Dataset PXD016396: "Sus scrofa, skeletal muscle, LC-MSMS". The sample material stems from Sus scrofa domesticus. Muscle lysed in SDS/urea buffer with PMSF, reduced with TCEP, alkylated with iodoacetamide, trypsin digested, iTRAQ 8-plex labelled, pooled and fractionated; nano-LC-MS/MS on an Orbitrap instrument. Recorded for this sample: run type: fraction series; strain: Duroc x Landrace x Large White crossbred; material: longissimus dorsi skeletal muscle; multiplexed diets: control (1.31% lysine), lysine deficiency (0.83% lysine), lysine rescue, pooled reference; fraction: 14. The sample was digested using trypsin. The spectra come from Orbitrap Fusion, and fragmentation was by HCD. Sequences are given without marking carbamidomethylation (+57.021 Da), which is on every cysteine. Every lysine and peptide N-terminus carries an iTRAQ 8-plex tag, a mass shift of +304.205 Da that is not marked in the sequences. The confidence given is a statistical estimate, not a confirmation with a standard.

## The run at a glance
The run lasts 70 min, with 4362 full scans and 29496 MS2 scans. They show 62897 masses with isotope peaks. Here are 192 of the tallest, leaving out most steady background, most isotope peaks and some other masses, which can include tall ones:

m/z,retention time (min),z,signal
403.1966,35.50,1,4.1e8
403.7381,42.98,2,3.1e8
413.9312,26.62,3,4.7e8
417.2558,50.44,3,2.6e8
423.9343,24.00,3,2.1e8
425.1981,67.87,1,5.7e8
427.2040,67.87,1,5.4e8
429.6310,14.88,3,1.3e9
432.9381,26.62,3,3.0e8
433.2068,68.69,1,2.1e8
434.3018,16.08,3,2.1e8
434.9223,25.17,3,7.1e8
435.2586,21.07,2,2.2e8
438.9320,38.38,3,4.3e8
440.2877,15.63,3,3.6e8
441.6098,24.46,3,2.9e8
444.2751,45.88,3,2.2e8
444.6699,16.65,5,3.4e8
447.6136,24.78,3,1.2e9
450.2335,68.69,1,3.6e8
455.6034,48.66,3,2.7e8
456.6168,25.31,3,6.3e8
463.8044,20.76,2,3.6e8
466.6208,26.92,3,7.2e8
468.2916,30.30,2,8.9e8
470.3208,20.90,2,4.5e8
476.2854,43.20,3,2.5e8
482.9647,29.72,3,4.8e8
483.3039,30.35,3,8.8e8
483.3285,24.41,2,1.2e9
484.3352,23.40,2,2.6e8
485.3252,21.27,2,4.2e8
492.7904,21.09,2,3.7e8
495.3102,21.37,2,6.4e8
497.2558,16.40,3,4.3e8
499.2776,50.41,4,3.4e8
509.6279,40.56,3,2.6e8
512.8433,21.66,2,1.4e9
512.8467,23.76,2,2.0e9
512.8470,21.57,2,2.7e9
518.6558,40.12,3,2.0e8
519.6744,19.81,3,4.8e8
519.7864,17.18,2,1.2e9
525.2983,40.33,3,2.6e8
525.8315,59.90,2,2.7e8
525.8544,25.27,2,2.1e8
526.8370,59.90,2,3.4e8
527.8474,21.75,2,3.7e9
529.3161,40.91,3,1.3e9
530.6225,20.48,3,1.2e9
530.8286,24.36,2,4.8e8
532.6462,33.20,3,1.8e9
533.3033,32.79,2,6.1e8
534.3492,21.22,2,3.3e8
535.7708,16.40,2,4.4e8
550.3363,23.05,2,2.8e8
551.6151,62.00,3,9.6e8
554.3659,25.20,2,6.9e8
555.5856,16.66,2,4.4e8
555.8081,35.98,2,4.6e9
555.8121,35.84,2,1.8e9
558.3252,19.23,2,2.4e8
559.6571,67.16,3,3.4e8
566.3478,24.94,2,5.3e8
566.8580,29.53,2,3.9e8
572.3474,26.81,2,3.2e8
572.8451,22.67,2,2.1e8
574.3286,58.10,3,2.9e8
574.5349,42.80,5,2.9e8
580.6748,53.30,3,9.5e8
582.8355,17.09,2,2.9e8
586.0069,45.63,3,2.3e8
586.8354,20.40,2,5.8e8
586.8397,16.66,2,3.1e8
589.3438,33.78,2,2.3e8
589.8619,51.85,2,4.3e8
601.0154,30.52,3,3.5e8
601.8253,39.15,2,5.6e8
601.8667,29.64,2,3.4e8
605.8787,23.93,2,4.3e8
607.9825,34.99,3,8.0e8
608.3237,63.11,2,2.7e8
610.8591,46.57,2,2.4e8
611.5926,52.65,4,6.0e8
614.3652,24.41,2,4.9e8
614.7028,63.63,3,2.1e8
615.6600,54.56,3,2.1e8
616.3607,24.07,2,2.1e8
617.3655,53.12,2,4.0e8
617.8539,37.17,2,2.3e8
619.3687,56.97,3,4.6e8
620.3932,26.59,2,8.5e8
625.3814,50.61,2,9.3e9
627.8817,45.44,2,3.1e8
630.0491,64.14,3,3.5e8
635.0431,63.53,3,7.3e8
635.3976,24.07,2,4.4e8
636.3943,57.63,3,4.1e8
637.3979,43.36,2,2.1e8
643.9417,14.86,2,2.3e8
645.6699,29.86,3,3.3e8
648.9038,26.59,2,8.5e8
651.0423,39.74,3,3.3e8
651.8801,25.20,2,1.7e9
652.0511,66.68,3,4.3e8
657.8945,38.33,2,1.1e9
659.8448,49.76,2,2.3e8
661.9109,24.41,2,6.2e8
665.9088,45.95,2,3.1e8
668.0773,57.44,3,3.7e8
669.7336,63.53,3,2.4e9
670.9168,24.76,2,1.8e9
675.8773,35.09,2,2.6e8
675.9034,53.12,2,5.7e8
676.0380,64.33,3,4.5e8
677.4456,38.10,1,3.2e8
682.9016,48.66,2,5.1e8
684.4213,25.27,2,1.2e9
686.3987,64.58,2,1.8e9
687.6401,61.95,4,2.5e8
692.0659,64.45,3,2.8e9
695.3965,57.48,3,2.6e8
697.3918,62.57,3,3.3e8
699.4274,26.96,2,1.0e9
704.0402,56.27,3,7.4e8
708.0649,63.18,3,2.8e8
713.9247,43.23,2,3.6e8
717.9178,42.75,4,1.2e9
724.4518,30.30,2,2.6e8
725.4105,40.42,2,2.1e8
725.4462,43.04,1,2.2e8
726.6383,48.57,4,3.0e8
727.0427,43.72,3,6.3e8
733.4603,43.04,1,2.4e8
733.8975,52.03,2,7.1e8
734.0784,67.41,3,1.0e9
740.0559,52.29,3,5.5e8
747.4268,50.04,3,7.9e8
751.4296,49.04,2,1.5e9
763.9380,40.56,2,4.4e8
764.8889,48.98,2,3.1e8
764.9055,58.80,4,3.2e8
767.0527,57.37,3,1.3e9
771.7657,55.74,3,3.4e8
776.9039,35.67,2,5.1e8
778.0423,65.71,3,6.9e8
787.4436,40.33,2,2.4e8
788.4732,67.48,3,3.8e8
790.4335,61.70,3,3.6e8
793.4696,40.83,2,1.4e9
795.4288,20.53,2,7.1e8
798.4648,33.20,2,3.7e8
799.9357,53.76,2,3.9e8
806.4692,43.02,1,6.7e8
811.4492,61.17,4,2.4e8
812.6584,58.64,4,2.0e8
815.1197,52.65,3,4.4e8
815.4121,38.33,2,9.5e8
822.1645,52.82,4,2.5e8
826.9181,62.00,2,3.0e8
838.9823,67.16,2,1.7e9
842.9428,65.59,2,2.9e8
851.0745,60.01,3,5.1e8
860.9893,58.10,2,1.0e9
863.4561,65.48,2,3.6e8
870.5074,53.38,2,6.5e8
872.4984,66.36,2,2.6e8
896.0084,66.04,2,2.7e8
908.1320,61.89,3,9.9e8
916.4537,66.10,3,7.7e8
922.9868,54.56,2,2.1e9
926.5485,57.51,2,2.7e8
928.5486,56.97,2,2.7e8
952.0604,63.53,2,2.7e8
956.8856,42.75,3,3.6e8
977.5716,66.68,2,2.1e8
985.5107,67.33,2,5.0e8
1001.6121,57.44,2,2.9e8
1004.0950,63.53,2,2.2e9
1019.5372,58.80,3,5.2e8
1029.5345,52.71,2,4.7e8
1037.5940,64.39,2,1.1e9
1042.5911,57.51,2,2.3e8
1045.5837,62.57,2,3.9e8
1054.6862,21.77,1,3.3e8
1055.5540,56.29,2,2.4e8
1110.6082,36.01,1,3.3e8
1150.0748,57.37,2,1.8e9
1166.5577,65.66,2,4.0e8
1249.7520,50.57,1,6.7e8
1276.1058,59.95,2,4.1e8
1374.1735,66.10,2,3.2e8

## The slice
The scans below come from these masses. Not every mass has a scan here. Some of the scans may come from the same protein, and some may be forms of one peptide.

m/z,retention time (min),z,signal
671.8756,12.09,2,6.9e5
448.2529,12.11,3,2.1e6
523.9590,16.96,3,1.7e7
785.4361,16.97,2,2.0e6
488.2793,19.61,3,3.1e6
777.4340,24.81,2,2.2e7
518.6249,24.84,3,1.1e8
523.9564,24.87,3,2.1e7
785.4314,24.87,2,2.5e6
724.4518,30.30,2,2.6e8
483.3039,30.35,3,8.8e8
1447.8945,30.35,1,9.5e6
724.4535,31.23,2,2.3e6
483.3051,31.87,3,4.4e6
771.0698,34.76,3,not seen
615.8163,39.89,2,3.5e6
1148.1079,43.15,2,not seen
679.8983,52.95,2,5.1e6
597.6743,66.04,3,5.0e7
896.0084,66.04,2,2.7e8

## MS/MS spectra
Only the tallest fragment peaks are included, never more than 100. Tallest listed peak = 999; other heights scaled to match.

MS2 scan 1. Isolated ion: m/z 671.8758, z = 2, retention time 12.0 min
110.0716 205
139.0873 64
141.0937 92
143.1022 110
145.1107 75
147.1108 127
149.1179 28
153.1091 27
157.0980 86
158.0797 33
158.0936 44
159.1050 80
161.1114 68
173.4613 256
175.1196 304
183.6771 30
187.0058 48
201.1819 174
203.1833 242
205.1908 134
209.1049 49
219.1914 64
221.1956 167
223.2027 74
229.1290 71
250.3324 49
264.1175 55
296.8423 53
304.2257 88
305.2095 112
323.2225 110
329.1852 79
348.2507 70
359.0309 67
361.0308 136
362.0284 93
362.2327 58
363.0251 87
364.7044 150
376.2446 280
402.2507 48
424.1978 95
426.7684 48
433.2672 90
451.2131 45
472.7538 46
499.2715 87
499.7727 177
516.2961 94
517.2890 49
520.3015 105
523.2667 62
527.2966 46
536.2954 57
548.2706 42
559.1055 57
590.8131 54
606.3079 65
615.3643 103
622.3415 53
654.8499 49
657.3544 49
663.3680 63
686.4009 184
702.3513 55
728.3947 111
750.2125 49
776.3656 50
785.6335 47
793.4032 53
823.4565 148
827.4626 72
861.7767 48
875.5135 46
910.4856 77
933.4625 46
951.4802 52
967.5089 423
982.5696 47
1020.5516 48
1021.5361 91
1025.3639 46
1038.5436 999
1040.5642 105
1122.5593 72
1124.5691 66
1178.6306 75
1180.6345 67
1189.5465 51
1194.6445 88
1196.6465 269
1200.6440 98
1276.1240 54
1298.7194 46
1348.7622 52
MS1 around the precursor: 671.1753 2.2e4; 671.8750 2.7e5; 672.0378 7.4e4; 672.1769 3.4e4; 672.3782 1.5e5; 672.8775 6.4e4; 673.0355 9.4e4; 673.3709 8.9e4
Fragment assignments:
| m/z | ion |
|---|---|
| 175.1196 | y1 +R |
| 402.2507 | y4 +GVA |
| 516.2961 | y5 +N |
| 615.3643 | y6 +V |
| 686.4009 | y7 +A |
| 823.4565 | y8 +H |
| 910.4856 | y9 +S |
| 967.5089 | y10 +G |
| 376.2446 | b1 +A |
| 433.2672 | b2 +G |
| 520.3015 | b3 +S |
| 657.3544 | b4 +H |
| 728.3947 | b5 +A |
| 364.7044 | b5++ |
| 827.4626 | b6 +V |
| 499.7727 | b8++ +NG |
| 158.0936 | y1-NH3 |
| 229.1290 | y2-NH3 |
| 499.2715 | y5-NH3 |
| 348.2507 | a1 |
| 663.3680 | p-NH3++ |
| 110.0716 | immonium H |
ID: AGSHAVNGVAR, probability 0.99
Protein: Alpha-1,4 glucan phosphorylase (A0A8D1BTD3)

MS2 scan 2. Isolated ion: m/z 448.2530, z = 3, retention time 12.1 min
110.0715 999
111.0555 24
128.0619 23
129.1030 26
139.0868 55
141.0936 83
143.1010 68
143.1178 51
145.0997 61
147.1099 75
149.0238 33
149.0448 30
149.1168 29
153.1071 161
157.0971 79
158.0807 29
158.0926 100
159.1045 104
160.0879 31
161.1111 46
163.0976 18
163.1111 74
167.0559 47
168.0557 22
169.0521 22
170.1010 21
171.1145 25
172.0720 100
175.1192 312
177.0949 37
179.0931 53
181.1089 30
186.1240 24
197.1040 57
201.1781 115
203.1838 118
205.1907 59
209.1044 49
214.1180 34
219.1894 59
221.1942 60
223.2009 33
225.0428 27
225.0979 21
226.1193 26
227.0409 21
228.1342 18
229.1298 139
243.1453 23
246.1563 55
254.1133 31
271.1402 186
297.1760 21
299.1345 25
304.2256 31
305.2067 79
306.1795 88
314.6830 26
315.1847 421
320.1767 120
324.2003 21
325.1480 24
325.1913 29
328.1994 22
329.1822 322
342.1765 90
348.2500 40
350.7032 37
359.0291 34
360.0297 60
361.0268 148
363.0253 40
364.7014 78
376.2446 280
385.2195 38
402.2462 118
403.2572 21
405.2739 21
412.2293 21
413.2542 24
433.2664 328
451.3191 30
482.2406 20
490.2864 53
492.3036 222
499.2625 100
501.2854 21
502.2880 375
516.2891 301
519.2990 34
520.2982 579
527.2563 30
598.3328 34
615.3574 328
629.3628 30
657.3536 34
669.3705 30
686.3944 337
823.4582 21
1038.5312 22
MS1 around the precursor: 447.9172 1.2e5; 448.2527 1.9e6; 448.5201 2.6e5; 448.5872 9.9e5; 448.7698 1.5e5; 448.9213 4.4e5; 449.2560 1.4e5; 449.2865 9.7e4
The same neutral mass as scan 1, in a different charge state and at about the same time. Shared peaks include scan 1's b4, b5++, y1, y4, y5, y6, y7 and y8.
Fragment assignments:
| m/z | ion |
|---|---|
| 175.1192 | y1 +R |
| 246.1563 | y2 +A |
| 402.2462 | y4 +GV |
| 516.2891 | y5 +N |
| 615.3574 | y6 +V |
| 686.3944 | y7 +A |
| 823.4582 | y8 +H |
| 412.2293 | y8++ |
| 376.2446 | b1 +A |
| 433.2664 | b2 +G |
| 520.2982 | b3 +S |
| 657.3536 | b4 +H |
| 329.1822 | b4++ |
| 364.7014 | b5++ +A |
| 158.0926 | y1-NH3 |
| 229.1298 | y2-NH3 |
| 328.1994 | y3-NH3 |
| 385.2195 | y4-NH3 |
| 499.2625 | y5-NH3 |
| 598.3328 | y6-NH3 |
| 669.3705 | y7-NH3 |
| 502.2880 | b3-H2O |
| 320.1767 | b4-H2O++ |
| 348.2500 | a1 |
| 405.2739 | a2 |
| 492.3036 | a3 |
| 629.3628 | a4 |
| 129.1030 | internal GV-CO |
| 143.1178 | internal AV-CO |
| 157.0971 | internal GV |
| 171.1145 | internal AV |
| 172.0720 | internal NG |
| 181.1089 | internal HA-CO |
| 186.1240 | internal VN-CO |
| 197.1040 | internal SH-CO |
| 209.1044 | internal HA |
| 214.1180 | internal VN |
| 225.0979 | internal SH |
| 228.1342 | internal GVA |
| 271.1402 | internal VNG |
| 342.1765 | internal AVNG |
| 110.0715 | immonium H |
ID: AGSHAVNGVAR, probability 0.99
Protein: Alpha-1,4 glucan phosphorylase (A0A8D1BTD3)

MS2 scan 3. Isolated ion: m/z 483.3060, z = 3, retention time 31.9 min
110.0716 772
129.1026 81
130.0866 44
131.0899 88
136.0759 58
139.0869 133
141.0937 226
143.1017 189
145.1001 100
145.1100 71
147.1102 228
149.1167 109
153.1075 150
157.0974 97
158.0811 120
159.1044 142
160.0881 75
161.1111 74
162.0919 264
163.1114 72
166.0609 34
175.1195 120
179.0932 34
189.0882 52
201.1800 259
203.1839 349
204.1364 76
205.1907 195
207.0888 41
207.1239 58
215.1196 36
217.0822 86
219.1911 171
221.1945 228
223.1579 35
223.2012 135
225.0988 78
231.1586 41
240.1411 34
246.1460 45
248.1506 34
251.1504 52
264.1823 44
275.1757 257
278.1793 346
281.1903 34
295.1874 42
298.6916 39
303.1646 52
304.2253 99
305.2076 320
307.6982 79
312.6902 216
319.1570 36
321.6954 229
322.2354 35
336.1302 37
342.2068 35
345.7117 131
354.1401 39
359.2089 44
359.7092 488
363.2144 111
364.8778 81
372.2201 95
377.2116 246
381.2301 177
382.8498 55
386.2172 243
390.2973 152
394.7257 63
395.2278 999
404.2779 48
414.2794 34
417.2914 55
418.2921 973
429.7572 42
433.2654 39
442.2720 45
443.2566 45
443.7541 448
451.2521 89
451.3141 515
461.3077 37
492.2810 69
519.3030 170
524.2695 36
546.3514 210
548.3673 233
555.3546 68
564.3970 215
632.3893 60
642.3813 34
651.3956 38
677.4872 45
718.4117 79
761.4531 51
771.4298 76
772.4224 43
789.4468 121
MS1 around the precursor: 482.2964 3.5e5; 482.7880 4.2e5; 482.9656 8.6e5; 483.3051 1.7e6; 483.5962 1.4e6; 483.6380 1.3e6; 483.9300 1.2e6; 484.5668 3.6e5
Fragment assignments:
| m/z | ion |
|---|---|
| 451.3141 | y1 +K |
| 564.3970 | y2 +L |
| 677.4872 | y3 +I |
| 418.2921 | b1 +I |
| 555.3546 | b2 +H |
| 278.1793 | b2++ |
| 642.3813 | b3 +S |
| 321.6954 | b3++ |
| 771.4298 | b4 +E |
| 386.2172 | b4++ |
| 312.6902 | b3-H2O++ |
| 377.2116 | b4-H2O++ |
| 390.2973 | a1 |
| 336.1302 | internal HSE-H2O |
| 354.1401 | internal HSE |
| 110.0716 | immonium H |
ID: IHSEILK, probability 0.95
Protein: Alpha-1,4 glucan phosphorylase (A0A8D1BTD3)

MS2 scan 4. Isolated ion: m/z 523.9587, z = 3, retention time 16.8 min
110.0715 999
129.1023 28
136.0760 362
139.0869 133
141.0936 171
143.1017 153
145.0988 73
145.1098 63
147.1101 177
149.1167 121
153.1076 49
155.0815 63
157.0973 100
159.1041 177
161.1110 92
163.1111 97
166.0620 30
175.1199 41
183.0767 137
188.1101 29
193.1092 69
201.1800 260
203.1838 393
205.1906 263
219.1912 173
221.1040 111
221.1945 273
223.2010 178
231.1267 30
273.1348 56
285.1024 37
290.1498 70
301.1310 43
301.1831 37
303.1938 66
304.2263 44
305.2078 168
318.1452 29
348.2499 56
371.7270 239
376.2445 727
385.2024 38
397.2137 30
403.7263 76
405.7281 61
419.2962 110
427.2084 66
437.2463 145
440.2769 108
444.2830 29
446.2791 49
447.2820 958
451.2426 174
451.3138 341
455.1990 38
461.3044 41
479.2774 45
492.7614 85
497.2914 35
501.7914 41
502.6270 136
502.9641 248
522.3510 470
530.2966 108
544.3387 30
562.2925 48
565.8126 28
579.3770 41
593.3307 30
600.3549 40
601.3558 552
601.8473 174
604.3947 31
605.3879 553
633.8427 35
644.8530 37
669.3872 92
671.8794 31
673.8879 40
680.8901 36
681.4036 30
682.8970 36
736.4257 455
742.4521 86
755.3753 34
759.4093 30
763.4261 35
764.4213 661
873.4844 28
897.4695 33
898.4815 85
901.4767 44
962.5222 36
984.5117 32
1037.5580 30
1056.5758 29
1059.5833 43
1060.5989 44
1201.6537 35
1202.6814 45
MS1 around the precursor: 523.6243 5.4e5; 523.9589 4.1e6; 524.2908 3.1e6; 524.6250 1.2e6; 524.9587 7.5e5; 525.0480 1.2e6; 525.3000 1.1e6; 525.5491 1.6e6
Fragment assignments:
| m/z | ion |
|---|---|
| 451.3138 | y1 +K |
| 522.3510 | y2 +A |
| 669.3872 | y3 +M(ox) |
| 403.7263 | y4++ +H |
| 562.2925 | y7++ +PGY |
| 376.2445 | b1 +A |
| 447.2820 | b2 +A |
| 544.3387 | b3 +P |
| 601.3558 | b4 +G |
| 764.4213 | b5 +Y |
| 901.4767 | b6 +H |
| 451.2426 | b6++ |
| 605.3879 | y3-CH4SO |
| 371.7270 | y4-CH4SO++ |
| 962.5222 | y6-CH4SO |
| 1059.5833 | y7-CH4SO |
| 530.2966 | y7-CH4SO++ |
| 984.5117 | b7-CH4SO |
| 348.2499 | a1 |
| 736.4257 | a5 |
| 873.4844 | a6 |
| 502.6270 | p-CH4SO+++ |
| 155.0815 | internal PG |
| 318.1452 | internal PGY |
| 455.1990 | internal PGYH |
| 110.0715 | immonium H |
| 136.0760 | immonium Y |
| 305.2078 | cleaved tag |
| 502.9641 | p-CH4SO+++ 13C |
ID: AAPGYHM(ox)AK, probability 0.99
Protein: Alpha-1,4 glucan phosphorylase (A0A8D1BTD3)

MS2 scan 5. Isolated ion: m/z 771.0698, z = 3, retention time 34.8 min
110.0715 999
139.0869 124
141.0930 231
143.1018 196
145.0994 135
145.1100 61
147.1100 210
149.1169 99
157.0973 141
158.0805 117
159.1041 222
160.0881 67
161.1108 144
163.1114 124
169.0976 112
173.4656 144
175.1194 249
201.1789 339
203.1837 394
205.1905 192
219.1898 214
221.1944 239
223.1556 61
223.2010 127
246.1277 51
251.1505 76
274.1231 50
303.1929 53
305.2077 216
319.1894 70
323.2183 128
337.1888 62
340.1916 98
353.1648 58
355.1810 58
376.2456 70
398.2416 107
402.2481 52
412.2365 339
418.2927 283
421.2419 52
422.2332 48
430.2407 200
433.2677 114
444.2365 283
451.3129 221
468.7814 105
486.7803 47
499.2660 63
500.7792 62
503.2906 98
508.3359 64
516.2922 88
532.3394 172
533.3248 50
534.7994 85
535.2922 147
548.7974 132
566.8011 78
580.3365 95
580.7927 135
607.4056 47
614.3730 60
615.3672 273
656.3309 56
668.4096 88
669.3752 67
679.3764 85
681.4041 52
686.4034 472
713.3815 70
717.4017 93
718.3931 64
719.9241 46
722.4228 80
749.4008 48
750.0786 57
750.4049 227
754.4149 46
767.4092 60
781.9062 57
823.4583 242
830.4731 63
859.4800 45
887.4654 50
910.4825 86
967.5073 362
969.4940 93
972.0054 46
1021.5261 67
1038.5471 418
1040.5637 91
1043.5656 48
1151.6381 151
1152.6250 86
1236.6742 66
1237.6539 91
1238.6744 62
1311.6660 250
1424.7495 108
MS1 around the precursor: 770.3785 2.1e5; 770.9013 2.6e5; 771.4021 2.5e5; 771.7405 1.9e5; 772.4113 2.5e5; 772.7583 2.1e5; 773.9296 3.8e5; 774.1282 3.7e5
Compared with scan 2, this peptide measures about 968.45 Da heavier. The peaks in common include scan 2's y1, y4, y5, y6, y7, y8 and y8++.
Fragment assignments:
| m/z | ion |
|---|---|
| 175.1194 | y1 +R |
| 402.2481 | y4 +GVA |
| 516.2922 | y5 +N |
| 615.3672 | y6 +V |
| 686.4034 | y7 +A |
| 823.4583 | y8 +H |
| 412.2365 | y8++ |
| 910.4825 | y9 +S |
| 967.5073 | y10 +G |
| 1038.5471 | y11 +A |
| 1151.6381 | y12 +I |
| 1311.6660 | y13 +C |
| 656.3309 | y13++ |
| 1424.7495 | y14 +L |
| 418.2927 | b1 +I |
| 532.3394 | b2 +N |
| 679.3764 | b3 +M(ox) |
| 750.4049 | b4 +A |
| 887.4654 | b5 +H |
| 444.2365 | b5++ |
| 500.7792 | b6++ +L |
| 580.7927 | b7++ +C |
| 499.2660 | y5-NH3 |
| 669.3752 | y7-NH3 |
| 1021.5261 | y11-NH3 |
| 722.4228 | a4 |
| 859.4800 | a5 |
| 157.0973 | internal GV |
| 223.1556 | internal HL-CO |
| 246.1277 | internal LC-CO |
| 251.1505 | internal HL |
| 274.1231 | internal LC |
| 110.0715 | immonium H |
ID: INM(ox)AHLCIAGSHAVNGVAR, probability 0.99
Protein: Alpha-1,4 glucan phosphorylase (A0A8D1BTD3)

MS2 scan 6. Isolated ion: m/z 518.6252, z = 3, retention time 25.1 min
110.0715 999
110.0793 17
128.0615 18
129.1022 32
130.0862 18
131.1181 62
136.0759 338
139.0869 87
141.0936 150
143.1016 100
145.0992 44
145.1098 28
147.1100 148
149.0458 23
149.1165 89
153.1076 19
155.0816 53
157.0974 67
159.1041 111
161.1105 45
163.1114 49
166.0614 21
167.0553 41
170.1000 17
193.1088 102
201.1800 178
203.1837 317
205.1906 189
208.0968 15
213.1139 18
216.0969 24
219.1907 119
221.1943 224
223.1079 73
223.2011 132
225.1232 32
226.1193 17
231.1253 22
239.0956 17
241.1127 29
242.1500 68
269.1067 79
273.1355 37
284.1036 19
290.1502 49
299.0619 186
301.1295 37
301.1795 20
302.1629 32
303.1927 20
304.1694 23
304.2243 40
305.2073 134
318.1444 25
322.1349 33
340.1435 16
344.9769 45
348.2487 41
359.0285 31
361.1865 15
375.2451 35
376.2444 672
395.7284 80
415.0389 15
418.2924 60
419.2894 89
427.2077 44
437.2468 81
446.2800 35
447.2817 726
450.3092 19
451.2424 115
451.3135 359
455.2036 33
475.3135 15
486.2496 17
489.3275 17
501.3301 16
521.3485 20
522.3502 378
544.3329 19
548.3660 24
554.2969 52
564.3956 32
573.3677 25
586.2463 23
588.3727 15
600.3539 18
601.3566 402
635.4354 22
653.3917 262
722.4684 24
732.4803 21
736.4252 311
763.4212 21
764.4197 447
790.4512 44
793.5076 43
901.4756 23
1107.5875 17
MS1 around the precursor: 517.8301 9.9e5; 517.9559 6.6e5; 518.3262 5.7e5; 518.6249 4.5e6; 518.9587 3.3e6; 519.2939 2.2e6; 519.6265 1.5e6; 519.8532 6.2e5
Relative to scan 4, this peptide measures about 16.00 Da lighter. The peaks in common include scan 4's b2, b3, b4, b5, b6, b6++, y1 and y2. Shifted by that mass, divided by the ion's charge: scan 4's y3 to 653.3917, y4++ to 395.7284, y7++ to 554.2969.
Fragment assignments:
| m/z | ion |
|---|---|
| 451.3135 | y1 +K |
| 522.3502 | y2 +A |
| 653.3917 | y3 +M |
| 790.4512 | y4 +H |
| 395.7284 | y4++ |
| 1107.5875 | y7 +PGY |
| 554.2969 | y7++ |
| 376.2444 | b1 +A |
| 447.2817 | b2 +A |
| 544.3329 | b3 +P |
| 601.3566 | b4 +G |
| 764.4197 | b5 +Y |
| 901.4756 | b6 +H |
| 451.2424 | b6++ |
| 348.2487 | a1 |
| 419.2894 | a2 |
| 736.4252 | a5 |
| 155.0816 | internal PG |
| 226.1193 | internal APG |
| 269.1067 | internal HM |
| 301.1295 | internal YH |
| 318.1444 | internal PGY |
| 340.1435 | internal HMA |
| 455.2036 | internal PGYH |
| 110.0715 | immonium H |
| 136.0759 | immonium Y |
ID: AAPGYHMAK, probability 0.99
Protein: Alpha-1,4 glucan phosphorylase (A0A8D1BTD3)

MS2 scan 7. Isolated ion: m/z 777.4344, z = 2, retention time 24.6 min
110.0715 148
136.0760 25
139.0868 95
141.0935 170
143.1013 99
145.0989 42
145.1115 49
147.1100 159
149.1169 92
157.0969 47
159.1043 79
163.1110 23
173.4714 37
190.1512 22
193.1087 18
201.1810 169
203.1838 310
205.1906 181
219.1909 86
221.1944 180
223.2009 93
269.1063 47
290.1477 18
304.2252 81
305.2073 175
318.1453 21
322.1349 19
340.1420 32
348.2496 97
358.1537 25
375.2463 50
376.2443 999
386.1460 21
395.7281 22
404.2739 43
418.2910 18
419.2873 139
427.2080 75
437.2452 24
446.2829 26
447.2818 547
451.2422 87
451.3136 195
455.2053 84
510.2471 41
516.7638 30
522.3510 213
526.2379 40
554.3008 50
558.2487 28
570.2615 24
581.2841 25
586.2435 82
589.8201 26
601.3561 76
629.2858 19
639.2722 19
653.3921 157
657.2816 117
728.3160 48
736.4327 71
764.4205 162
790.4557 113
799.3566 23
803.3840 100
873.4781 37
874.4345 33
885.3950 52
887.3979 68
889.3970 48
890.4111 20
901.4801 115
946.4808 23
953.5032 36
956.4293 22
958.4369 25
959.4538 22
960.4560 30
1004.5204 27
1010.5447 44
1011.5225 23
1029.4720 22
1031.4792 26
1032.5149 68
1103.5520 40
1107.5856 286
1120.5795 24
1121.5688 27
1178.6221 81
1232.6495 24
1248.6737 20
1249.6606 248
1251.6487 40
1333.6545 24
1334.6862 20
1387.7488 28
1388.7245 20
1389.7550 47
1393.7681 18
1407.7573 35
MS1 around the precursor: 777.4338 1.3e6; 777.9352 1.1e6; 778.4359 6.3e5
Same neutral mass as scan 6, at another charge and at about the same time. The peaks in common include that scan's b6++, y1, y2, y3, y4, y4++, y7 and y7++.
Fragment assignments:
| m/z | ion |
|---|---|
| 451.3136 | y1 +K |
| 522.3510 | y2 +A |
| 653.3921 | y3 +M |
| 790.4557 | y4 +H |
| 395.7281 | y4++ |
| 953.5032 | y5 +Y |
| 1010.5447 | y6 +G |
| 1107.5856 | y7 +P |
| 554.3008 | y7++ |
| 1178.6221 | y8 +A |
| 589.8201 | y8++ |
| 376.2443 | b1 +A |
| 447.2818 | b2 +A |
| 601.3561 | b4 +PG |
| 764.4205 | b5 +Y |
| 901.4801 | b6 +H |
| 451.2422 | b6++ |
| 1032.5149 | b7 +M |
| 516.7638 | b7++ |
| 1103.5520 | b8 +A |
| 348.2496 | a1 |
| 419.2873 | a2 |
| 873.4781 | a6 |
| 1004.5204 | a7 |
| 269.1063 | internal HM |
| 318.1453 | internal PGY |
| 340.1420 | internal HMA |
| 586.2435 | internal PGYHM |
| 657.2816 | internal PGYHMA |
| 110.0715 | immonium H |
| 136.0760 | immonium Y |
ID: AAPGYHMAK, probability 0.99
Protein: Alpha-1,4 glucan phosphorylase (A0A8D1BTD3)

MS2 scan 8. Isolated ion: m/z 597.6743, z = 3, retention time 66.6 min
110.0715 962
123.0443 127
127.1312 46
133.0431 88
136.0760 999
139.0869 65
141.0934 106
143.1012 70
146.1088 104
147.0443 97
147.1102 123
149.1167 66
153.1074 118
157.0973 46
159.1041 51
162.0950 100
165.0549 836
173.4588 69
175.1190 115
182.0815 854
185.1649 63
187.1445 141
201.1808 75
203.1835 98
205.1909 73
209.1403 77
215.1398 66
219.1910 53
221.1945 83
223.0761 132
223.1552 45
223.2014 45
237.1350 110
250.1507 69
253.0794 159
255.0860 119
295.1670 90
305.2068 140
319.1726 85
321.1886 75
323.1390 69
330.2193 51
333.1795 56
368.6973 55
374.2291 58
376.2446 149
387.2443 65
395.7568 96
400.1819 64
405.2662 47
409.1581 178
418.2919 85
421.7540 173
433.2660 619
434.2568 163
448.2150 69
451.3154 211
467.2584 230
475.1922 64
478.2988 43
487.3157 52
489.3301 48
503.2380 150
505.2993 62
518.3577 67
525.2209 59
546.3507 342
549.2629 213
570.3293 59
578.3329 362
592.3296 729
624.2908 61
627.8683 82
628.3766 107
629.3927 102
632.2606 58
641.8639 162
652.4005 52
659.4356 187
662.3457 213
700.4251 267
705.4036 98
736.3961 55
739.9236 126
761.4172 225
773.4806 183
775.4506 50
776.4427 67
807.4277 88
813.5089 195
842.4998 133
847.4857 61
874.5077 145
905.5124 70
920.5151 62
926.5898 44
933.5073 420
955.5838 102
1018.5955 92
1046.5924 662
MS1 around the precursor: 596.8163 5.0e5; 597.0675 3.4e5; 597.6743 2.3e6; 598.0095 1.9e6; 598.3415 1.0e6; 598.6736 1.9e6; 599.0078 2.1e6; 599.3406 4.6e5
Fragment assignments:
| m/z | ion |
|---|---|
| 182.0815 | y1 +Y |
| 295.1670 | y2 +L |
| 433.2660 | b1 +Q |
| 546.3507 | b2 +L |
| 659.4356 | b3 +L |
| 773.4806 | b4 +N |
| 933.5073 | b5 +C |
| 1046.5924 | b6 +L |
| 592.3296 | b7++ +H |
| 641.8639 | b8++ +V |
| 739.9236 | b10-H2O++ |
| 518.3577 | a2 |
| 905.5124 | a5 |
| 1018.5955 | a6 |
| 187.1445 | internal IT-CO |
| 209.1403 | internal HV-CO |
| 215.1398 | internal IT |
| 237.1350 | internal HV |
| 525.2209 | internal NCLH |
| 110.0715 | immonium H |
| 133.0431 | immonium C(cam) |
| 136.0760 | immonium Y |
ID: QLLNCLHVITLY, probability 0.99
Protein: Alpha-1,4 glucan phosphorylase (A0A8D1BTD3)

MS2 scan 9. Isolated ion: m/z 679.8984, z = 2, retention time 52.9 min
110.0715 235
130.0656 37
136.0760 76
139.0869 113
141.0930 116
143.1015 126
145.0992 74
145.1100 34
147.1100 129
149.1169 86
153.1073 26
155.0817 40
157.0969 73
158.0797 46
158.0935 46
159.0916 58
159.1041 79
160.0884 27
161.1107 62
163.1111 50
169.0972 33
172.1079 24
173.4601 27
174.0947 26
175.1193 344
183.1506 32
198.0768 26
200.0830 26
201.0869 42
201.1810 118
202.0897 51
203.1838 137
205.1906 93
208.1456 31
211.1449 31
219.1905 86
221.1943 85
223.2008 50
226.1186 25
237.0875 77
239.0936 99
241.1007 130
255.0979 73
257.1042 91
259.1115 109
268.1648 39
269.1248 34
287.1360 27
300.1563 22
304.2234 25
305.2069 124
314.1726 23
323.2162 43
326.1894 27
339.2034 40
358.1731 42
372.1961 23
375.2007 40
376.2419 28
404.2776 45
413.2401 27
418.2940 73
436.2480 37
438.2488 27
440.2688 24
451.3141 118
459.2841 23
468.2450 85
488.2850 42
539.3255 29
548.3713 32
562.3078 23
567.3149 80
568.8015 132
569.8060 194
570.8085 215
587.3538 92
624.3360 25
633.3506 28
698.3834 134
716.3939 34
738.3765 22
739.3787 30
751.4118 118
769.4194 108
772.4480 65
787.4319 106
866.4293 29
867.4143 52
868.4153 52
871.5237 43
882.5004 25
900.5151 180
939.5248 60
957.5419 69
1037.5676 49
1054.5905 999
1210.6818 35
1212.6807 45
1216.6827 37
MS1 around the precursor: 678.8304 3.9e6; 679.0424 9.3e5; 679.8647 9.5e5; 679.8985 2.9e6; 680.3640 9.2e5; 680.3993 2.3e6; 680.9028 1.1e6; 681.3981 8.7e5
Fragment assignments:
| m/z | ion |
|---|---|
| 175.1193 | y1 +R |
| 375.2007 | y3 +AE |
| 488.2850 | y4 +I |
| 587.3538 | y5 +V |
| 716.3939 | y6 +E |
| 787.4319 | y7 +A |
| 900.5151 | y8 +L |
| 957.5419 | y9 +G |
| 459.2841 | b2 +PG |
| 772.4480 | b5 +LAE |
| 871.5237 | b6 +V |
| 158.0935 | y1-NH3 |
| 287.1360 | y2-NH3 |
| 358.1731 | y3-NH3 |
| 698.3834 | y6-H2O |
| 769.4194 | y7-H2O |
| 882.5004 | y8-H2O |
| 939.5248 | y9-H2O |
ID: PGLAEVIAER, probability 0.99
Protein: Alpha-1,4 glucan phosphorylase (A0A8D1BTD3)

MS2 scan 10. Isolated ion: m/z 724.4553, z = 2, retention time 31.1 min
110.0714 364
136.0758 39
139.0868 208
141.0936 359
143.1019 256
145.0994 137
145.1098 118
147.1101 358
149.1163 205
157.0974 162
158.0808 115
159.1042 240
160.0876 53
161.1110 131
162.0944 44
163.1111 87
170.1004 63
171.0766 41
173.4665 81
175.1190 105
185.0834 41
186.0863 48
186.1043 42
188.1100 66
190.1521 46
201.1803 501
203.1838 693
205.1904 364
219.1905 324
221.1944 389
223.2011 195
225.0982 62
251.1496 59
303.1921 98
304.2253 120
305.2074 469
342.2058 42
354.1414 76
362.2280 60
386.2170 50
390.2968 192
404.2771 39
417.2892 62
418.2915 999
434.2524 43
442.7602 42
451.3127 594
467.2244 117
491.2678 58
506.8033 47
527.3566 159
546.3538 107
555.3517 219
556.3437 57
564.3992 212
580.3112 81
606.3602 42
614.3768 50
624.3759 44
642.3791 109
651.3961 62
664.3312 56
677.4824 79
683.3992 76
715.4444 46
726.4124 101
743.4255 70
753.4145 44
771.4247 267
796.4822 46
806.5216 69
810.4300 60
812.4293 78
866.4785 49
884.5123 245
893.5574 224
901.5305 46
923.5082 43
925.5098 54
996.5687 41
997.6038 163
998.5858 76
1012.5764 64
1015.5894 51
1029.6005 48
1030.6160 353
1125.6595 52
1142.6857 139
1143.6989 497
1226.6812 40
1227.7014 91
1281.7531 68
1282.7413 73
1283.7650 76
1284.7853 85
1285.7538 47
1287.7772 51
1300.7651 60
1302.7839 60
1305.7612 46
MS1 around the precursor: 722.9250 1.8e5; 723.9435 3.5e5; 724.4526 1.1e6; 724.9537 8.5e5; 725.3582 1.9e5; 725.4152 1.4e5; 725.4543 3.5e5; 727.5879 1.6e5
The same neutral mass as scan 3, at another charge. The peaks in common include that scan's b1, b2, b3, b4, b4++, y1, y2 and y3.
Fragment assignments:
| m/z | ion |
|---|---|
| 451.3127 | y1 +K |
| 564.3992 | y2 +L |
| 677.4824 | y3 +I |
| 806.5216 | y4 +E |
| 893.5574 | y5 +S |
| 1030.6160 | y6 +H |
| 418.2915 | b1 +I |
| 555.3517 | b2 +H |
| 642.3791 | b3 +S |
| 771.4247 | b4 +E |
| 386.2170 | b4++ |
| 884.5123 | b5 +I |
| 442.7602 | b5++ |
| 997.6038 | b6 +L |
| 506.8033 | y6-H2O++ |
| 624.3759 | b3-H2O |
| 753.4145 | b4-H2O |
| 390.2968 | a1 |
| 527.3566 | a2 |
| 715.4444 | p-H2O++ |
| 354.1414 | internal HSE |
| 467.2244 | internal HSEI |
| 110.0714 | immonium H |
ID: IHSEILK, probability 0.98
Protein: Alpha-1,4 glucan phosphorylase (A0A8D1BTD3)

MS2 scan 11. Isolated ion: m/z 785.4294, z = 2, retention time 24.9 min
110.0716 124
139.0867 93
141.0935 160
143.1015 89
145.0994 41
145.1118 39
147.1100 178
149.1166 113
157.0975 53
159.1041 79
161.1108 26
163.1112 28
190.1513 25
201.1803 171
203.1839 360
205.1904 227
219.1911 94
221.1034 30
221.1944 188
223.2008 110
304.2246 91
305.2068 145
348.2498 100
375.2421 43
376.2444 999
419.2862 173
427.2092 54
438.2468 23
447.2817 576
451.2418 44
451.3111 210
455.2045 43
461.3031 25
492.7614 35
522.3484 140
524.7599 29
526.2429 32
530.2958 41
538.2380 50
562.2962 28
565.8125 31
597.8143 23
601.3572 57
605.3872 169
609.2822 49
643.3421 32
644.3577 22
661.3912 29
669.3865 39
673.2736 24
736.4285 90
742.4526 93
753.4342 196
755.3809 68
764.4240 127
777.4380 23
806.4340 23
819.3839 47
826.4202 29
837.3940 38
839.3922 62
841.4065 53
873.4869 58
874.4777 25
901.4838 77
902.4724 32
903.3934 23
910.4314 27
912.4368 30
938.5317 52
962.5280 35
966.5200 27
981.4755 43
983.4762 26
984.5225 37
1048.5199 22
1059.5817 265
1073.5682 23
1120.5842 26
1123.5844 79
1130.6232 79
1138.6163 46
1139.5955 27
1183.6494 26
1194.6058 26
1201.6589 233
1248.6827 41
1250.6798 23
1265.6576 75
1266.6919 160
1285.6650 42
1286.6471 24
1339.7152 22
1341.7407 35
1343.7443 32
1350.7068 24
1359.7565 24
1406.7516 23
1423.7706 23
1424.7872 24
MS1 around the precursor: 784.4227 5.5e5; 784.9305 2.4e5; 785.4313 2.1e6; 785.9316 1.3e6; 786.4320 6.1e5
The same neutral mass as scan 4, at another charge, but 8 min later. The peaks in common include scan 4's b4, b5, b6, b6++, y1, y2, y3 and y7++.
Fragment assignments:
| m/z | ion |
|---|---|
| 451.3111 | y1 +K |
| 522.3484 | y2 +A |
| 669.3865 | y3 +M(ox) |
| 806.4340 | y4 +H |
| 1123.5844 | y7 +PGY |
| 562.2962 | y7++ |
| 1194.6058 | y8 +A |
| 597.8143 | y8++ |
| 376.2444 | b1 +A |
| 447.2817 | b2 +A |
| 601.3572 | b4 +PG |
| 764.4240 | b5 +Y |
| 901.4838 | b6 +H |
| 451.2418 | b6++ |
| 1048.5199 | b7 +M(ox) |
| 524.7599 | b7++ |
| 605.3872 | y3-CH4SO |
| 962.5280 | y6-CH4SO |
| 1059.5817 | y7-CH4SO |
| 530.2958 | y7-CH4SO++ |
| 1130.6232 | y8-CH4SO |
| 565.8125 | y8-CH4SO++ |
| 348.2498 | a1 |
| 419.2862 | a2 |
| 736.4285 | a5 |
| 873.4869 | a6 |
| 753.4342 | p-CH4SO++ |
| 455.2045 | internal PGYH |
| 673.2736 | internal PGYHM(ox)A |
| 110.0716 | immonium H |
ID: AAPGYHM(ox)AK, probability 0.99
Protein: Alpha-1,4 glucan phosphorylase (A0A8D1BTD3)

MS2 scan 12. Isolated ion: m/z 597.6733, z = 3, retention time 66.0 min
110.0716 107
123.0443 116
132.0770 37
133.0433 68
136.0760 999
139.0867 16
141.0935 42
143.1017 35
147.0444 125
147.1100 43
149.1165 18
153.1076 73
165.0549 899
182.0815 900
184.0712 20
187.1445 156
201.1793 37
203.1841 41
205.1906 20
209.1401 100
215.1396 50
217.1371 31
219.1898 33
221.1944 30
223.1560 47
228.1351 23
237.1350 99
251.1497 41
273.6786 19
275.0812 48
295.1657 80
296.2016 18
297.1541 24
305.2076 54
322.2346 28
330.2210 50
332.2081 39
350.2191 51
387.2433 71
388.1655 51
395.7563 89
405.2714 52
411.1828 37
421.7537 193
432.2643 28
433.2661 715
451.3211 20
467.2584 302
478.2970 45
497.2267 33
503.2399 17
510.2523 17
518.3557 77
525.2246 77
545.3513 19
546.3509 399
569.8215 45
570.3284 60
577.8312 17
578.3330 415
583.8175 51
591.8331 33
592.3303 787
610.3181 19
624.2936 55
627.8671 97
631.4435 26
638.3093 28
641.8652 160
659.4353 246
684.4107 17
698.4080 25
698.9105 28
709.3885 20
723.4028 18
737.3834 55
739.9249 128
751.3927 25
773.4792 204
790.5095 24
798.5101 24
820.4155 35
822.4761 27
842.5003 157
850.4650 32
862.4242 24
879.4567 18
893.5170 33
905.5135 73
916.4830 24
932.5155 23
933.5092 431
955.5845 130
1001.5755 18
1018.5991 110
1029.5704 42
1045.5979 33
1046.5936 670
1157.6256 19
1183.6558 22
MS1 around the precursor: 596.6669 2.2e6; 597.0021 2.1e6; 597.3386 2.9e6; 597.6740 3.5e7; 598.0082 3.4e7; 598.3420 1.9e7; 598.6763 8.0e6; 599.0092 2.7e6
Same precursor as scan 8. Shared peaks include scan 8's b3, b4, b5, b6, b7++, b8++, y1 and y2.
Fragment assignments:
| m/z | ion |
|---|---|
| 182.0815 | y1 +Y |
| 295.1657 | y2 +L |
| 433.2661 | b1 +Q |
| 546.3509 | b2 +L |
| 659.4353 | b3 +L |
| 773.4792 | b4 +N |
| 933.5092 | b5 +C |
| 1046.5936 | b6 +L |
| 1183.6558 | b7 +H |
| 592.3303 | b7++ |
| 641.8652 | b8++ +V |
| 698.4080 | b9++ +I |
| 916.4830 | b5-NH3 |
| 1029.5704 | b6-NH3 |
| 583.8175 | b7-NH3++ |
| 739.9249 | b10-H2O++ |
| 405.2714 | a1 |
| 518.3557 | a2 |
| 631.4435 | a3 |
| 905.5135 | a5 |
| 1018.5991 | a6 |
| 187.1445 | internal IT-CO |
| 209.1401 | internal HV-CO |
| 215.1396 | internal IT |
| 223.1560 | internal LH-CO |
| 228.1351 | internal LN |
| 237.1350 | internal HV |
| 251.1497 | internal LH |
| 275.0812 | internal NC |
| 350.2191 | internal LHV |
| 388.1655 | internal LNC |
| 411.1828 | internal CLH |
| 525.2246 | internal NCLH |
| 110.0716 | immonium H |
| 133.0433 | immonium C(cam) |
| 136.0760 | immonium Y |
| 698.9105 | b9++ 13C |
ID: QLLNCLHVITLY, probability 0.99
Protein: Alpha-1,4 glucan phosphorylase (A0A8D1BTD3)

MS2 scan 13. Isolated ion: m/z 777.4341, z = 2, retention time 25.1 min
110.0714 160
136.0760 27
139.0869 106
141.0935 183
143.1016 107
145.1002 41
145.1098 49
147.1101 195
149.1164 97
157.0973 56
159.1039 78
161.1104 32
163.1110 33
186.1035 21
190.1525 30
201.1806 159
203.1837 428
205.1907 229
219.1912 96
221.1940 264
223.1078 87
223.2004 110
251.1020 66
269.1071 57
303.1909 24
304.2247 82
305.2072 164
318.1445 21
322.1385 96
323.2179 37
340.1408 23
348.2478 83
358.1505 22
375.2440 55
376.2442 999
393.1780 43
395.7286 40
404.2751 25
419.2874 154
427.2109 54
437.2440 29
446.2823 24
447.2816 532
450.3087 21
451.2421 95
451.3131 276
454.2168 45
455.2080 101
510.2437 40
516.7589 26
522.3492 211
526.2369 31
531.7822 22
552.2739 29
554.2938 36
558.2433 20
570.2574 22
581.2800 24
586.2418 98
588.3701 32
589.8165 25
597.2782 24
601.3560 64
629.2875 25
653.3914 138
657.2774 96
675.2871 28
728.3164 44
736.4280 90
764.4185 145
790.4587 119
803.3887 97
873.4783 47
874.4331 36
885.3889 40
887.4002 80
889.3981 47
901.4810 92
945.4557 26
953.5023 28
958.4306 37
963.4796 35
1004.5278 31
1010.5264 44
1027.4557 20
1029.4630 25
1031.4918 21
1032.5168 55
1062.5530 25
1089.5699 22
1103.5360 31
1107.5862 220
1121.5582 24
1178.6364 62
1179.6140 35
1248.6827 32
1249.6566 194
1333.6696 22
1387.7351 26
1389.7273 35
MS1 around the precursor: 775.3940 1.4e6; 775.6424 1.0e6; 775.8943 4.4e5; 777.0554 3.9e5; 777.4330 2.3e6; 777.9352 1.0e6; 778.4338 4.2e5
Same neutral mass as scan 6, at another charge and at about the same time. The peaks in common include that scan's b6++, y1, y2, y3, y4, y4++, y7 and y7++.
Fragment assignments:
| m/z | ion |
|---|---|
| 451.3131 | y1 +K |
| 522.3492 | y2 +A |
| 653.3914 | y3 +M |
| 790.4587 | y4 +H |
| 395.7286 | y4++ |
| 953.5023 | y5 +Y |
| 1010.5264 | y6 +G |
| 1107.5862 | y7 +P |
| 554.2938 | y7++ |
| 1178.6364 | y8 +A |
| 589.8165 | y8++ |
| 376.2442 | b1 +A |
| 447.2816 | b2 +A |
| 601.3560 | b4 +PG |
| 764.4185 | b5 +Y |
| 901.4810 | b6 +H |
| 451.2421 | b6++ |
| 1032.5168 | b7 +M |
| 516.7589 | b7++ |
| 1103.5360 | b8 +A |
| 552.2739 | b8++ |
| 348.2478 | a1 |
| 419.2874 | a2 |
| 736.4280 | a5 |
| 873.4783 | a6 |
| 318.1445 | internal PGY |
| 340.1408 | internal HMA |
| 358.1505 | internal GYH |
| 586.2418 | internal PGYHM |
| 657.2774 | internal PGYHMA |
| 110.0714 | immonium H |
| 136.0760 | immonium Y |
ID: AAPGYHMAK, probability 0.99
Protein: Alpha-1,4 glucan phosphorylase (A0A8D1BTD3)

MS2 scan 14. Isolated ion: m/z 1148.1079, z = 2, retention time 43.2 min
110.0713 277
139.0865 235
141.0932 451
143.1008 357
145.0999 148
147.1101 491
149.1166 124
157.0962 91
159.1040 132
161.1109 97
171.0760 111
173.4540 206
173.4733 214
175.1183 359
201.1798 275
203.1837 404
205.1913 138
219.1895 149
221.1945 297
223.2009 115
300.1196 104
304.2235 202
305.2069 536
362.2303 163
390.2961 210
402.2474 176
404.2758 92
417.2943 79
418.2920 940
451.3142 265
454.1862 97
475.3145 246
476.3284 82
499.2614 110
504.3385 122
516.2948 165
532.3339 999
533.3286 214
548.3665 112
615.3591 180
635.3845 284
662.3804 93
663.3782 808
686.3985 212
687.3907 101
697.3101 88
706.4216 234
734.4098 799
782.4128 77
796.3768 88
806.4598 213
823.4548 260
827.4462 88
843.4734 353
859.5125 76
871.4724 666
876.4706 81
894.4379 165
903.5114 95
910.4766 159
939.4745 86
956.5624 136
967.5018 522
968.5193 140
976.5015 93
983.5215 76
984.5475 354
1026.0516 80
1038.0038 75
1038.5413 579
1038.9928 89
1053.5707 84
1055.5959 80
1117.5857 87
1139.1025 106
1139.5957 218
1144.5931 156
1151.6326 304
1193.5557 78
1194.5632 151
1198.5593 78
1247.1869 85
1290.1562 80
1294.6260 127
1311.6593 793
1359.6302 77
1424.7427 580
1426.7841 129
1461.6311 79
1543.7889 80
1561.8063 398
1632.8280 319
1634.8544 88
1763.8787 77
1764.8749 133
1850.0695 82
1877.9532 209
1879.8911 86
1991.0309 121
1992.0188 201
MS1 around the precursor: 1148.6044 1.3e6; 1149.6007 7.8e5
Relative to scan 5, the neutral mass is about 15.99 Da lighter. Recurring here: scan 5's y7, y8, y9, y10, y11, y12, y13 and y14. Shifted by that mass: scan 5's b3 to 663.3782, b4 to 734.4098, b5 to 871.4724.
Fragment assignments:
| m/z | ion |
|---|---|
| 175.1183 | y1 +R |
| 402.2474 | y4 +GVA |
| 516.2948 | y5 +N |
| 615.3591 | y6 +V |
| 686.3985 | y7 +A |
| 823.4548 | y8 +H |
| 910.4766 | y9 +S |
| 967.5018 | y10 +G |
| 1038.5413 | y11 +A |
| 1151.6326 | y12 +I |
| 1311.6593 | y13 +C |
| 1424.7427 | y14 +L |
| 1561.8063 | y15 +H |
| 1632.8280 | y16 +A |
| 1763.8787 | y17 +M |
| 1877.9532 | y18 +N |
| 939.4745 | y18++ |
| 418.2920 | b1 +I |
| 532.3339 | b2 +N |
| 663.3782 | b3 +M |
| 734.4098 | b4 +A |
| 871.4724 | b5 +H |
| 984.5475 | b6 +L |
| 1144.5931 | b7 +C |
| 499.2614 | y5-NH3 |
| 1294.6260 | y13-NH3 |
| 1543.7889 | y15-H2O |
| 390.2961 | a1 |
| 504.3385 | a2 |
| 635.3845 | a3 |
| 706.4216 | a4 |
| 956.5624 | a6 |
| 1139.1025 | p-H2O++ |
| 1139.5957 | p-NH3++ |
| 157.0962 | internal GV |
| 454.1862 | internal NMAH |
| 110.0713 | immonium H |
| 1764.8749 | y17 13C |
ID: INMAHLCIAGSHAVNGVAR, probability 0.99
Protein: Alpha-1,4 glucan phosphorylase (A0A8D1BTD3)

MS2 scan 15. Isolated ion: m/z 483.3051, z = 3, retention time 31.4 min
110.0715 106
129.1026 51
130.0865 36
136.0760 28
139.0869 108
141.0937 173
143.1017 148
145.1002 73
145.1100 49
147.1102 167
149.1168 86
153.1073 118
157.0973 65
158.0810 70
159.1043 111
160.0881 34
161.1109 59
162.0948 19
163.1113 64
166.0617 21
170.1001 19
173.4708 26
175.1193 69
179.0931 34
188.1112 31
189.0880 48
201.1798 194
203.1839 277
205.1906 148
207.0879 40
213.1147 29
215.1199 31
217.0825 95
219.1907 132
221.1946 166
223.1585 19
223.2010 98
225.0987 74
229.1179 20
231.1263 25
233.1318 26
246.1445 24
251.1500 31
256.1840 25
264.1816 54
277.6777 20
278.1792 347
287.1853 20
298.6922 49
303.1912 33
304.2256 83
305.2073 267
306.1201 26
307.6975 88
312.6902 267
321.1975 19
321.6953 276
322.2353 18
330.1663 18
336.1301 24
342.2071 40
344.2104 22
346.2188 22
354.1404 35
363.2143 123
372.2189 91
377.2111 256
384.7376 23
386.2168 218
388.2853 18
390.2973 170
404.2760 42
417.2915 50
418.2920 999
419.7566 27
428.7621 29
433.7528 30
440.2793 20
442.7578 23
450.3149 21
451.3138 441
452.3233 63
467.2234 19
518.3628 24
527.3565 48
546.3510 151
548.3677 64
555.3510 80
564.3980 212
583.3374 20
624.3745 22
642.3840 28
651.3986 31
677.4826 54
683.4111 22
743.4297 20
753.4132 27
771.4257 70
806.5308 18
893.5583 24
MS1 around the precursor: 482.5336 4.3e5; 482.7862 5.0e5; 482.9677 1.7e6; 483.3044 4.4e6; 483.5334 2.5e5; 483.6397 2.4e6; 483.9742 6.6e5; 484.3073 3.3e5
Same neutral mass as scan 10, in a different charge state and at about the same time. The peaks in common include scan 10's b4, b4++, b5++, y1, y2, y3, y4 and y5.
Fragment assignments:
| m/z | ion |
|---|---|
| 451.3138 | y1 +K |
| 564.3980 | y2 +L |
| 677.4826 | y3 +I |
| 806.5308 | y4 +E |
| 893.5583 | y5 +S |
| 344.2104 | y6+++ +H |
| 418.2920 | b1 +I |
| 555.3510 | b2 +H |
| 278.1792 | b2++ |
| 642.3840 | b3 +S |
| 321.6953 | b3++ |
| 771.4257 | b4 +E |
| 386.2168 | b4++ |
| 442.7578 | b5++ +I |
| 624.3745 | b3-H2O |
| 312.6902 | b3-H2O++ |
| 753.4132 | b4-H2O |
| 377.2111 | b4-H2O++ |
| 433.7528 | b5-H2O++ |
| 390.2973 | a1 |
| 527.3565 | a2 |
| 743.4297 | a4 |
| 207.0879 | internal HS-H2O |
| 217.0825 | internal SE |
| 225.0987 | internal HS |
| 330.1663 | internal SEI |
| 336.1301 | internal HSE-H2O |
| 354.1404 | internal HSE |
| 467.2234 | internal HSEI |
| 110.0715 | immonium H |
ID: IHSEILK, probability 0.95
Protein: Alpha-1,4 glucan phosphorylase (A0A8D1BTD3)

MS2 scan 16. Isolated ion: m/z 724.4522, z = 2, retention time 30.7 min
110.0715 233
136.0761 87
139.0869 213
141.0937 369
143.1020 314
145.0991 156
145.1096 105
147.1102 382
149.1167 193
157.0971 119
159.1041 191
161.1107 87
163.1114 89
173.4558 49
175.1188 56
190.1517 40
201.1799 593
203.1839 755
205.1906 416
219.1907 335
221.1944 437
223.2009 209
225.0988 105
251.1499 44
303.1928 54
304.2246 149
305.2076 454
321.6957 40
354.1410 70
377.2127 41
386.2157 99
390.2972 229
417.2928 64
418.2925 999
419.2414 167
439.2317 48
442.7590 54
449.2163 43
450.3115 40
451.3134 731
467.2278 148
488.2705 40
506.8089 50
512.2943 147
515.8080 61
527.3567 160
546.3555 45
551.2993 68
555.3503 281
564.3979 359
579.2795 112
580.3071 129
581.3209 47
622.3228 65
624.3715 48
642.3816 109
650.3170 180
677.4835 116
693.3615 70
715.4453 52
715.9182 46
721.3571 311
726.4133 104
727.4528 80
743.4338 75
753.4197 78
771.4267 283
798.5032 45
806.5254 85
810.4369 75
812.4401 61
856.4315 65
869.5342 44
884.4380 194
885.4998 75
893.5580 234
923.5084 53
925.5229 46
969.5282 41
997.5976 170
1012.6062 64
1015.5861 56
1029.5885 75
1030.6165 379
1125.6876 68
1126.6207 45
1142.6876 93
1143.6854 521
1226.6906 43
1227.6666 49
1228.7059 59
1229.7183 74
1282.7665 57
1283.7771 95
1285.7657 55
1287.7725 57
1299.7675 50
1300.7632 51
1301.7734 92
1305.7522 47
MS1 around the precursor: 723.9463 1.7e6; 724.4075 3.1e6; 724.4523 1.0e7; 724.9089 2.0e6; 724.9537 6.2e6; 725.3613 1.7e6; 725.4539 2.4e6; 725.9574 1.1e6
The same neutral mass as scan 15, at another charge. Recurring here: that scan's b4, b4++, b5++, y1, y2, y3, y4 and y5.
Fragment assignments:
| m/z | ion |
|---|---|
| 451.3134 | y1 +K |
| 564.3979 | y2 +L |
| 677.4835 | y3 +I |
| 806.5254 | y4 +E |
| 893.5580 | y5 +S |
| 1030.6165 | y6 +H |
| 515.8080 | y6++ |
| 418.2925 | b1 +I |
| 555.3503 | b2 +H |
| 642.3816 | b3 +S |
| 771.4267 | b4 +E |
| 386.2157 | b4++ |
| 442.7590 | b5++ +I |
| 997.5976 | b6 +L |
| 1012.6062 | y6-H2O |
| 506.8089 | y6-H2O++ |
| 624.3715 | b3-H2O |
| 753.4197 | b4-H2O |
| 377.2127 | b4-H2O++ |
| 390.2972 | a1 |
| 527.3567 | a2 |
| 743.4338 | a4 |
| 715.4453 | p-H2O++ |
| 354.1410 | internal HSE |
| 110.0715 | immonium H |
ID: IHSEILK, probability 0.98
Protein: Alpha-1,4 glucan phosphorylase (A0A8D1BTD3)

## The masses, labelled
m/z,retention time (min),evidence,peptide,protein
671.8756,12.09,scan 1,AGSHAVNGVAR,"Alpha-1,4 glucan phosphorylase (A0A8D1BTD3)"
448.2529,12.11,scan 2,AGSHAVNGVAR,"Alpha-1,4 glucan phosphorylase (A0A8D1BTD3)"
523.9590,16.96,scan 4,AAPGYHM(ox)AK,"Alpha-1,4 glucan phosphorylase (A0A8D1BTD3)"
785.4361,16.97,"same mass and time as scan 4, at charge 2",AAPGYHM(ox)AK,"Alpha-1,4 glucan phosphorylase (A0A8D1BTD3)"
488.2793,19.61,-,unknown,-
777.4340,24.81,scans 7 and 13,AAPGYHMAK,"Alpha-1,4 glucan phosphorylase (A0A8D1BTD3)"
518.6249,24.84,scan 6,AAPGYHMAK,"Alpha-1,4 glucan phosphorylase (A0A8D1BTD3)"
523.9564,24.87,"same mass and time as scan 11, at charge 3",AAPGYHM(ox)AK,"Alpha-1,4 glucan phosphorylase (A0A8D1BTD3)"
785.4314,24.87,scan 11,AAPGYHM(ox)AK,"Alpha-1,4 glucan phosphorylase (A0A8D1BTD3)"
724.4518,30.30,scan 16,IHSEILK,"Alpha-1,4 glucan phosphorylase (A0A8D1BTD3)"
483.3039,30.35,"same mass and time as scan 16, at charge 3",IHSEILK,"Alpha-1,4 glucan phosphorylase (A0A8D1BTD3)"
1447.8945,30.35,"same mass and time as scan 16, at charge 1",IHSEILK,"Alpha-1,4 glucan phosphorylase (A0A8D1BTD3)"
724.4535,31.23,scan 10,IHSEILK,"Alpha-1,4 glucan phosphorylase (A0A8D1BTD3)"
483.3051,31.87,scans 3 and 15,IHSEILK,"Alpha-1,4 glucan phosphorylase (A0A8D1BTD3)"
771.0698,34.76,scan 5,INM(ox)AHLCIAGSHAVNGVAR,"Alpha-1,4 glucan phosphorylase (A0A8D1BTD3)"
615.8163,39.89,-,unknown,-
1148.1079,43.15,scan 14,INMAHLCIAGSHAVNGVAR,"Alpha-1,4 glucan phosphorylase (A0A8D1BTD3)"
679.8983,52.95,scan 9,PGLAEVIAER,"Alpha-1,4 glucan phosphorylase (A0A8D1BTD3)"
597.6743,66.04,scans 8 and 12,QLLNCLHVITLY,"Alpha-1,4 glucan phosphorylase (A0A8D1BTD3)"
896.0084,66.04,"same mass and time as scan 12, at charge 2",QLLNCLHVITLY,"Alpha-1,4 glucan phosphorylase (A0A8D1BTD3)"

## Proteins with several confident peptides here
- Scans 1, 2, 3, 4, 5, 6, 7, 8, 9, 10, 11, 12, 13, 14, 15 and 16: 6 peptides of Alpha-1,4 glucan phosphorylase (A0A8D1BTD3). These scans cover residues 474-499, 532-541, 611-622 and 644-652 of its 876 residues.